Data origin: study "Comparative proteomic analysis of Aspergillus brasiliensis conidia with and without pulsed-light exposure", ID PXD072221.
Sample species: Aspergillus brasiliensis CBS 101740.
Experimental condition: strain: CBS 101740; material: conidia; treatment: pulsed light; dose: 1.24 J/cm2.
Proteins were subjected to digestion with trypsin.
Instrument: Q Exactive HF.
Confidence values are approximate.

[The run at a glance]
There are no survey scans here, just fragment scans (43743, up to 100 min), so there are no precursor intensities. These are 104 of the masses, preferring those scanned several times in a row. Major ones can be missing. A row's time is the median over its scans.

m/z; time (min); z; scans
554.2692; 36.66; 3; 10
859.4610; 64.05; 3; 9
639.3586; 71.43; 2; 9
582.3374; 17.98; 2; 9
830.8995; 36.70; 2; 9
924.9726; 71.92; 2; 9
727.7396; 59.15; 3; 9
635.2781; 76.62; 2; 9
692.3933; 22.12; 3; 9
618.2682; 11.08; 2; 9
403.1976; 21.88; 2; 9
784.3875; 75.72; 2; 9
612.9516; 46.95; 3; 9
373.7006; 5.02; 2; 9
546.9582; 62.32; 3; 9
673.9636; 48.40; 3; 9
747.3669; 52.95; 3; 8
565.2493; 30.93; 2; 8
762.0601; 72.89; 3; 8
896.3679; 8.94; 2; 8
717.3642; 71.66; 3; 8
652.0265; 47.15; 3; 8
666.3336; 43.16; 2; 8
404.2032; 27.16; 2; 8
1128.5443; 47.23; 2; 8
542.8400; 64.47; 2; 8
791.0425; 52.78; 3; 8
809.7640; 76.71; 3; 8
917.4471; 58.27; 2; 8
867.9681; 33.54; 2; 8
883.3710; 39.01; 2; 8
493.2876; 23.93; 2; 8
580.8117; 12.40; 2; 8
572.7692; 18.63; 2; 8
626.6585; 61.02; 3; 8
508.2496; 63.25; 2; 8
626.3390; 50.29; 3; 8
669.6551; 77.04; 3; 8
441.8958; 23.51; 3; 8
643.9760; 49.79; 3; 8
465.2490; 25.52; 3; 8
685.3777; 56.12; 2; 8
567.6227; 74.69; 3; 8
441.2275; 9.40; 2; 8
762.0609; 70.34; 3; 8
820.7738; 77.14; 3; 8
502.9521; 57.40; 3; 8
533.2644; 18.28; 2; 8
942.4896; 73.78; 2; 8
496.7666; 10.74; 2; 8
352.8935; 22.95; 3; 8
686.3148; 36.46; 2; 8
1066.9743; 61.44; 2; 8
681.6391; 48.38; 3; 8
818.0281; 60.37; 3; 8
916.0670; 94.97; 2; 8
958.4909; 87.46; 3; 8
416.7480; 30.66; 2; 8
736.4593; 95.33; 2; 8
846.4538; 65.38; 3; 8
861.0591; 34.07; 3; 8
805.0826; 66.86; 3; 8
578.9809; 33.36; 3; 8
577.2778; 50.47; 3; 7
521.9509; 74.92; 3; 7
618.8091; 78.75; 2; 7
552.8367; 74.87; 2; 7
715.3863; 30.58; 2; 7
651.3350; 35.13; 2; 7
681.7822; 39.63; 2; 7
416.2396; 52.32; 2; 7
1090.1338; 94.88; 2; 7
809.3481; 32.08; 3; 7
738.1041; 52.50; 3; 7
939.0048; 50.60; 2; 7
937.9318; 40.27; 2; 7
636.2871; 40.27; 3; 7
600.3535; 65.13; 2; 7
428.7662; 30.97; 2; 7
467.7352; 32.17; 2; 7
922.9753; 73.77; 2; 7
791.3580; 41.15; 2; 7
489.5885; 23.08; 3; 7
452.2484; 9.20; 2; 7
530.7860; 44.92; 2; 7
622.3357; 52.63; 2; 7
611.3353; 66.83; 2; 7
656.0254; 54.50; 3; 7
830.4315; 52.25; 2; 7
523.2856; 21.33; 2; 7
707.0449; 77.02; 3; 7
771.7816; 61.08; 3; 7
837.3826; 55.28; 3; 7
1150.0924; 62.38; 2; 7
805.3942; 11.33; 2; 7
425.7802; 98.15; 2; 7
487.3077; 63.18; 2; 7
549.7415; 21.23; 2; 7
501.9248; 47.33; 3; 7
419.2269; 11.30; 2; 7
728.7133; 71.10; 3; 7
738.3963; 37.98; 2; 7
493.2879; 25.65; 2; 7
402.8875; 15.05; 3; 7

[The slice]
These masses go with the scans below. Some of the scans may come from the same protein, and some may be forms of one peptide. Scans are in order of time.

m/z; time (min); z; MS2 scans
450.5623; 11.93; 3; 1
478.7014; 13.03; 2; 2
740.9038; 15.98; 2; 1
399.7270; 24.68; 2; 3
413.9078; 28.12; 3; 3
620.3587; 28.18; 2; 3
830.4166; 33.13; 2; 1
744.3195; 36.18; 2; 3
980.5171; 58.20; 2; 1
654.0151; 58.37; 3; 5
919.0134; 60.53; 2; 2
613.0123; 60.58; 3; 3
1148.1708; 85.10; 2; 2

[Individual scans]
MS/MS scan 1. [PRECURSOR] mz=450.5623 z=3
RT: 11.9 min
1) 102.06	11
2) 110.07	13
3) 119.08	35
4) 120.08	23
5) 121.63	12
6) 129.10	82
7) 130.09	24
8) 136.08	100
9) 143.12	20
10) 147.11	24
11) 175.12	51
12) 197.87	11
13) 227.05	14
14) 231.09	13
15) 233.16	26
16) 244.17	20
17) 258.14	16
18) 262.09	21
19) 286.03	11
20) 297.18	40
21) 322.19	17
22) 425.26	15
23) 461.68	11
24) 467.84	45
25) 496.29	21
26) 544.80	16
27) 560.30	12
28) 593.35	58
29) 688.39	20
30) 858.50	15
Interpretation: TC[Carbamidomethyl]TEGLKGNIEK (highly likely, 90%)
From: malate dehydrogenase (ASPBRDRAFT_67945, A0A1L9UC22)
What each peak is:
ion	m/z
imm(E)	102.06
y_1-H2O	129.10
y_1-NH3	130.09
y_1	147.11
y_2-H2O	258.14
b_2	262.09
y_10++	544.80
y_5	560.30
y_8	858.50

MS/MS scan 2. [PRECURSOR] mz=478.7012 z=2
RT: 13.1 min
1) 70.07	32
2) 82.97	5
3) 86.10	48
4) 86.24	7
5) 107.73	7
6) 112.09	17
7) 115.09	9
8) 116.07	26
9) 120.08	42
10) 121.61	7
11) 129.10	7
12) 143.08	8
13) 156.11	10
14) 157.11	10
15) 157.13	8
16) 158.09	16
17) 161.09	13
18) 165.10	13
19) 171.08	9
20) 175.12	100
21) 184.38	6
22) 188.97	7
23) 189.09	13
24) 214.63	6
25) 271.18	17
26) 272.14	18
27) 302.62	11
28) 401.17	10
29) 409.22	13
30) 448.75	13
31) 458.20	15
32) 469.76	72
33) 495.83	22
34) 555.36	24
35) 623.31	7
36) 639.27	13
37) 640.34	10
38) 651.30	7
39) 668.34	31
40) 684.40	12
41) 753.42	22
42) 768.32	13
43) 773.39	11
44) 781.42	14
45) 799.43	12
Interpretation: STEDDFSR (highly likely, 95%)
From: DUF676 domain-containing protein (ASPBRDRAFT_171236, A0A1L9URE2)
What each peak is:
ion	m/z
imm(R-NH3)	112.09
imm(F)	120.08
y_1-H2O	157.11
y_1-NH3	158.09
a_2	161.09
b_2-H2O	171.08
y_1	175.12
b_2	189.09
y_3	409.22
y_5	639.27
y_6	768.32
Likely also present: RDEGPILR (2+, m/z 478.27): b_2 272.14, b_4 458.20, y_5 555.36, b_6 668.34, y_6 684.40, b_7 781.42, y_7 799.43

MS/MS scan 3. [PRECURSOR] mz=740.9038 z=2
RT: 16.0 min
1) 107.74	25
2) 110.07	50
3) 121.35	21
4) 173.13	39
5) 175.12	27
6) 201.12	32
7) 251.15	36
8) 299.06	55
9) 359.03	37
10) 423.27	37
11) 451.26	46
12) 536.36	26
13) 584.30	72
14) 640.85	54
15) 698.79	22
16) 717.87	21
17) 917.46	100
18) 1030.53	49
Interpretation: SILHIEHYANKR (highly likely, 90%)
From: DUF676 domain-containing protein (ASPBRDRAFT_171236, A0A1L9URE2)
What each peak is:
ion	m/z
imm(H)	110.07
a_2	173.13
y_1	175.12
b_2	201.12
internal LH	251.15
b_4	451.26
y_9++	584.30
y_10++	640.85
y_7	917.46
y_8	1030.53

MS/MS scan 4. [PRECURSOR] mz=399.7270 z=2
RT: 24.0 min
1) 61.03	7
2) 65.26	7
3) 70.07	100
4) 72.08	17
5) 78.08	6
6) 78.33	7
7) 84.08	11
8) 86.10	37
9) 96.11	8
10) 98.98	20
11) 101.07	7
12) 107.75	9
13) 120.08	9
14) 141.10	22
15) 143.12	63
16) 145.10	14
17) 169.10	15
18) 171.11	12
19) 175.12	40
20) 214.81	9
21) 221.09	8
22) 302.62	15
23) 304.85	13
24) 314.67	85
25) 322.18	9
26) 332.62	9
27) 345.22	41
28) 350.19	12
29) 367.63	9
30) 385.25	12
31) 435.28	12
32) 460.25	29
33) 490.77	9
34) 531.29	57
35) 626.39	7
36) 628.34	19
Interpretation: GIPADGLR (almost certain, 98%)
From: DUF676 domain-containing protein (ASPBRDRAFT_171236, A0A1L9URE2)
What each peak is:
ion	m/z
imm(P)	70.07
imm(L/I)	86.10
internal PA-CO	141.10
a_2	143.12
internal PA	169.10
b_2	171.11
y_1	175.12
y_6++	314.67
y_3	345.22
y_4	460.25
y_5	531.29
y_6	628.34

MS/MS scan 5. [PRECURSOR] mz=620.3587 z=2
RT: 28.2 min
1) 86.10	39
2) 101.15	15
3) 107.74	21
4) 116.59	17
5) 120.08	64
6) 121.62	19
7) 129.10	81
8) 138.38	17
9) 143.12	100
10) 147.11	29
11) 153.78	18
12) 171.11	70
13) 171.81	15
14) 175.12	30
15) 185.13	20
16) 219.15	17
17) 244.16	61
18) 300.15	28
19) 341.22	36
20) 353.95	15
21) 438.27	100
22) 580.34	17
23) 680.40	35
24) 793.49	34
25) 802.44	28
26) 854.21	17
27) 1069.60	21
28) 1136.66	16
Interpretation: GIEFIKNPPPK (almost certain, 99%)
From: malate dehydrogenase (ASPBRDRAFT_67945, A0A1L9UC22)
What each peak is:
ion	m/z
imm(L/I)	86.10
imm(F)	120.08
y_1-H2O	129.10
a_2	143.12
y_1	147.11
b_2	171.11
y_2	244.16
b_3	300.15
y_3	341.22
y_4	438.27
y_6	680.40
y_7	793.49
b_7	802.44
y_9	1069.60

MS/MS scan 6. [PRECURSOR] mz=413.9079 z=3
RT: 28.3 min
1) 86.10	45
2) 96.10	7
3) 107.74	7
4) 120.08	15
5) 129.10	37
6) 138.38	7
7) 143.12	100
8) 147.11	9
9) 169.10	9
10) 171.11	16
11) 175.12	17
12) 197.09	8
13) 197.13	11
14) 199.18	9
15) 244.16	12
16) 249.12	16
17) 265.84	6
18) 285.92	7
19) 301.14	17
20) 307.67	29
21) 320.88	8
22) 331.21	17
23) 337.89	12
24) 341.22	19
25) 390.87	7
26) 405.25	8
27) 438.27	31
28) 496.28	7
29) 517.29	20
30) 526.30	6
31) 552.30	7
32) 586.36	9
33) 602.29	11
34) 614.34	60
Same neutral mass as scan 5, at another charge and at about the same time. The peaks in common include scan 5's b_2, y_1, y_2, y_3 and y_4.
Interpretation: GIEFIKNPPPK (almost certain, 99%)
From: malate dehydrogenase (ASPBRDRAFT_67945, A0A1L9UC22)
What each peak is:
ion	m/z
imm(L/I)	86.10
imm(F)	120.08
y_1-H2O	129.10
a_2	143.12
y_1	147.11
b_2	171.11
y_2	244.16
y_3	341.22
y_4	438.27
y_9-H2O++	526.30

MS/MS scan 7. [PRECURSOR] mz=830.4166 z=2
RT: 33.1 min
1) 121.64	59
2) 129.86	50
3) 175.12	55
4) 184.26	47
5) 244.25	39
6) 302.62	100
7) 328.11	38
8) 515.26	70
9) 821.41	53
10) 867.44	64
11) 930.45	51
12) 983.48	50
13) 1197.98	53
Interpretation: FGVLNFDHSKPQDR (highly likely, 90%)
From: DUF676 domain-containing protein (ASPBRDRAFT_171236, A0A1L9URE2)
What each peak is:
ion	m/z
y_1	175.12
y_4	515.26
precursor-H2O++	821.41
y_7	867.44
b_8	930.45

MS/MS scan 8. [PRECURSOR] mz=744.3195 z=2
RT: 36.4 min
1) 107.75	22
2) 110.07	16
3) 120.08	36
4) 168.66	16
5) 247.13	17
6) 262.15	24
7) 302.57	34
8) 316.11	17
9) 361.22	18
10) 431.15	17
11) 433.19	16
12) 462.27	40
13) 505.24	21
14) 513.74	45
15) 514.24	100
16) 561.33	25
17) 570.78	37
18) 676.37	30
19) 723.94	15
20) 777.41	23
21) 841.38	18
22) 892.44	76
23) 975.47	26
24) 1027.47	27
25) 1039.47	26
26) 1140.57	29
Interpretation: EGDFM[Oxidation]DTDVTVSR (almost certain, 99%)
From: DUF676 domain-containing protein (ASPBRDRAFT_171236, A0A1L9URE2)
What each peak is:
ion	m/z
imm(F)	120.08
y_2	262.15
y_3	361.22
b_4-H2O	431.15
y_4	462.27
y_5	561.33
y_6	676.37
y_7	777.41
y_8	892.44
y_9	1039.47

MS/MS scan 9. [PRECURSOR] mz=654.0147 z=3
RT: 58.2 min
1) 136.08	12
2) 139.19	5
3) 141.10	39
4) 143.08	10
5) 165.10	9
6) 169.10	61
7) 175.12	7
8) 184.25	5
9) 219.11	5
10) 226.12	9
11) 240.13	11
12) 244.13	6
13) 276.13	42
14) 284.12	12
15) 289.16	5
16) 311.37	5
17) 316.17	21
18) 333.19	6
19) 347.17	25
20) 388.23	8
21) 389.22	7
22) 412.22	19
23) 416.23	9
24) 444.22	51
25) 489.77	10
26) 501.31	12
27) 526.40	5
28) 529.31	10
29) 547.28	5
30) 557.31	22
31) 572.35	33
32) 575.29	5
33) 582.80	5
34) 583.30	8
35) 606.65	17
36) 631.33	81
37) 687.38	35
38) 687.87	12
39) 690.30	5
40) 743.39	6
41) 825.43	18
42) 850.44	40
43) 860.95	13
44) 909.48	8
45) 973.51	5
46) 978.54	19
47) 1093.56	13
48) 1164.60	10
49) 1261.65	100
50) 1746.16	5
Interpretation: AAPAFQIPADKYDALVNR (almost certain, 99%)
From: malate dehydrogenase (ASPBRDRAFT_67945, A0A1L9UC22)
What each peak is:
ion	m/z
imm(Y)	136.08
internal AP-CO	141.10
b_2	143.08
internal AP	169.10
y_1	175.12
internal AF	219.11
b_3	240.13
internal DK	244.13
internal FQ	276.13
internal PAD	284.12
y_2	289.16
internal PAF	316.17
internal AFQ	347.17
y_3	388.23
internal FQI	389.22
internal PADK	412.22
internal PAFQ	444.22
y_8++	489.77
y_4	501.31
y_9++	547.28
internal PAFQI	557.31
y_5	572.35
y_10++	582.80
y_16+++	606.65
y_11++	631.33
y_6	687.38
y_12++	687.87
internal PADKYD	690.30
y_13-NH3++	743.39
y_14++	825.43
y_7	850.44
y_15++	860.95
y_16++	909.48
y_8	978.54
y_9	1093.56
y_10	1164.60
y_11	1261.65

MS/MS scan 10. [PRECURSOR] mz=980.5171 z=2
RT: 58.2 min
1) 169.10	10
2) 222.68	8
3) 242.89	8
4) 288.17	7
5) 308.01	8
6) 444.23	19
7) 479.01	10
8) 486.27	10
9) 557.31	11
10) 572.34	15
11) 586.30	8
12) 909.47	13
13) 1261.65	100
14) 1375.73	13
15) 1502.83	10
Same neutral mass as scan 9, in a different charge state and at about the same time. The peaks in common include scan 9's y_5, y_11 and y_16++.
Interpretation: AAPAFQIPADKYDALVNR (highly likely, 90%)
From: malate dehydrogenase (ASPBRDRAFT_67945, A0A1L9UC22)
What each peak is:
ion	m/z
internal AP	169.10
internal FQIP	486.27
internal PAFQI	557.31
y_5	572.34
b_6	586.30
y_16++	909.47
y_11	1261.65

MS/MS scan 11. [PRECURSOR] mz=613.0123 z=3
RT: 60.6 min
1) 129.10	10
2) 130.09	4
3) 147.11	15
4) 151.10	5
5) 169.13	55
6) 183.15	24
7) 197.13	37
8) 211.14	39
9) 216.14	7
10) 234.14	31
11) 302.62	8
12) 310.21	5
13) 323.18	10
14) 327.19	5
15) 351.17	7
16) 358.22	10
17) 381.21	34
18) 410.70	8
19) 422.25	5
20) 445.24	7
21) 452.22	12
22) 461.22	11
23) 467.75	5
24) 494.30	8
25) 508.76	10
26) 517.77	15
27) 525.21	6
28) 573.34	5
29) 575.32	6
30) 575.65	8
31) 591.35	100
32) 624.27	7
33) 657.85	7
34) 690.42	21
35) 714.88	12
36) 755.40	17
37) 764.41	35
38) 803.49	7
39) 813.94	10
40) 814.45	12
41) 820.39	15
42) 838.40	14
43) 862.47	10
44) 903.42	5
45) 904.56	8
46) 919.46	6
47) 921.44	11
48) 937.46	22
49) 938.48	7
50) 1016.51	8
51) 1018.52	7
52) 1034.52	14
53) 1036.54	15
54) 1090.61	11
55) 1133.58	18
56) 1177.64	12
Interpretation: IPVVGGHSGETIVPLFSK (almost certain, 99%)
From: malate dehydrogenase (ASPBRDRAFT_67945, A0A1L9UC22)
What each peak is:
ion	m/z
y_1-H2O	129.10
y_1-NH3	130.09
y_1	147.11
internal PV-CO	169.13
a_2	183.15
internal PV	197.13
b_2	211.14
y_2-H2O	216.14
y_2	234.14
b_3	310.21
internal VGGH	351.17
internal PLF	358.22
y_3	381.21
internal PLFS	445.24
y_4	494.30
b_11-H2O++	508.76
b_11++	517.77
y_5-H2O	573.34
y_17+++	575.32
y_17+++ isotope	575.65
y_5	591.35
y_12++	657.85
y_6	690.42
y_14++	714.88
y_15-H2O++	755.40
y_15++	764.41
y_7	803.49
y_16++	813.94
y_16++ isotope	814.45
y_17++	862.47
y_8	904.56
b_11-H2O	1016.51
b_11	1034.52
y_10	1090.61
y_11	1177.64

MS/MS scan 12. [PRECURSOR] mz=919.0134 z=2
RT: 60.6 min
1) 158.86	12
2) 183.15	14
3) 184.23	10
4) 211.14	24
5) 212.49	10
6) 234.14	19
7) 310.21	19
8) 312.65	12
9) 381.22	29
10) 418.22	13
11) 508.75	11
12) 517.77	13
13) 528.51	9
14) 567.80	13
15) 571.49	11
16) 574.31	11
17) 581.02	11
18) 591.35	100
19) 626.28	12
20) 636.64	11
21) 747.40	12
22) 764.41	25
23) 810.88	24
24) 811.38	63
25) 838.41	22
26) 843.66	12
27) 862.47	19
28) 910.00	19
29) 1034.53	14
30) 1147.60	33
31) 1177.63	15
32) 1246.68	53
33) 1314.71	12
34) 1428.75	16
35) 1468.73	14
Same neutral mass as scan 11, in a different charge state and at about the same time. The peaks in common include scan 11's b_11, b_11++, y_2, y_3, y_5, y_11, y_15++ and y_17++.
Interpretation: IPVVGGHSGETIVPLFSK (almost certain, 99%)
From: malate dehydrogenase (ASPBRDRAFT_67945, A0A1L9UC22)
What each peak is:
ion	m/z
a_2	183.15
b_2	211.14
y_2	234.14
b_3	310.21
y_3	381.22
b_11++	517.77
b_12++	574.31
y_5	591.35
y_15++	764.41
y_17++	862.47
precursor-H2O++	910.00
b_11	1034.53
b_12	1147.60
y_11	1177.63
b_13	1246.68
y_12	1314.71
y_14	1428.75

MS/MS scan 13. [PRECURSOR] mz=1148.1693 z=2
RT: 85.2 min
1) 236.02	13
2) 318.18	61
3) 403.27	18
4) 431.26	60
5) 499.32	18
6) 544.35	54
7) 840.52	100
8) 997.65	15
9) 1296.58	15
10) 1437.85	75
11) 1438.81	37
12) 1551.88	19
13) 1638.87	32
Interpretation: AFVLIISNPVNSTVPIAAEVLK (highly likely, 90%)
From: malate dehydrogenase (ASPBRDRAFT_67945, A0A1L9UC22)
What each peak is:
ion	m/z
b_3	318.18
a_4	403.27
b_4	431.26
b_5	544.35
y_8	840.52
y_14	1437.85
b_14-NH3	1438.81
y_15	1551.88

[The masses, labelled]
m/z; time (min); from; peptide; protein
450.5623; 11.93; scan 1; TC[Carbamidomethyl]TEGLKGNIEK; malate dehydrogenase (A0A1L9UC22)
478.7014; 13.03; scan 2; STEDDFSR; DUF676 domain-containing protein (A0A1L9URE2)
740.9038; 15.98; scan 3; SILHIEHYANKR; DUF676 domain-containing protein (A0A1L9URE2)
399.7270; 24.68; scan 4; GIPADGLR; DUF676 domain-containing protein (A0A1L9URE2)
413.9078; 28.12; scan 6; GIEFIKNPPPK; malate dehydrogenase (A0A1L9UC22)
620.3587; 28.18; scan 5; GIEFIKNPPPK; malate dehydrogenase (A0A1L9UC22)
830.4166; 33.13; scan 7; FGVLNFDHSKPQDR; DUF676 domain-containing protein (A0A1L9URE2)
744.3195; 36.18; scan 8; EGDFM[Oxidation]DTDVTVSR; DUF676 domain-containing protein (A0A1L9URE2)
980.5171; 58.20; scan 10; AAPAFQIPADKYDALVNR; malate dehydrogenase (A0A1L9UC22)
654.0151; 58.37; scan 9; AAPAFQIPADKYDALVNR; malate dehydrogenase (A0A1L9UC22)
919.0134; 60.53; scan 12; IPVVGGHSGETIVPLFSK; malate dehydrogenase (A0A1L9UC22)
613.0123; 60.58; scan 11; IPVVGGHSGETIVPLFSK; malate dehydrogenase (A0A1L9UC22)
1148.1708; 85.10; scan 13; AFVLIISNPVNSTVPIAAEVLK; malate dehydrogenase (A0A1L9UC22)

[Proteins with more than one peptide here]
- Scans 1, 5, 6, 9, 10, 11, 12 and 13: 5 peptides of malate dehydrogenase (ASPBRDRAFT_67945, A0A1L9UC22). These scans cover residues 113-134, 173-208 and 308-330 of its 330 residues.
- Scans 2, 3, 4, 7 and 8: 5 peptides of DUF676 domain-containing protein (ASPBRDRAFT_171236, A0A1L9URE2). These scans cover residues 122-137, 297-308, 314-327 and 369-381 of its 450 residues.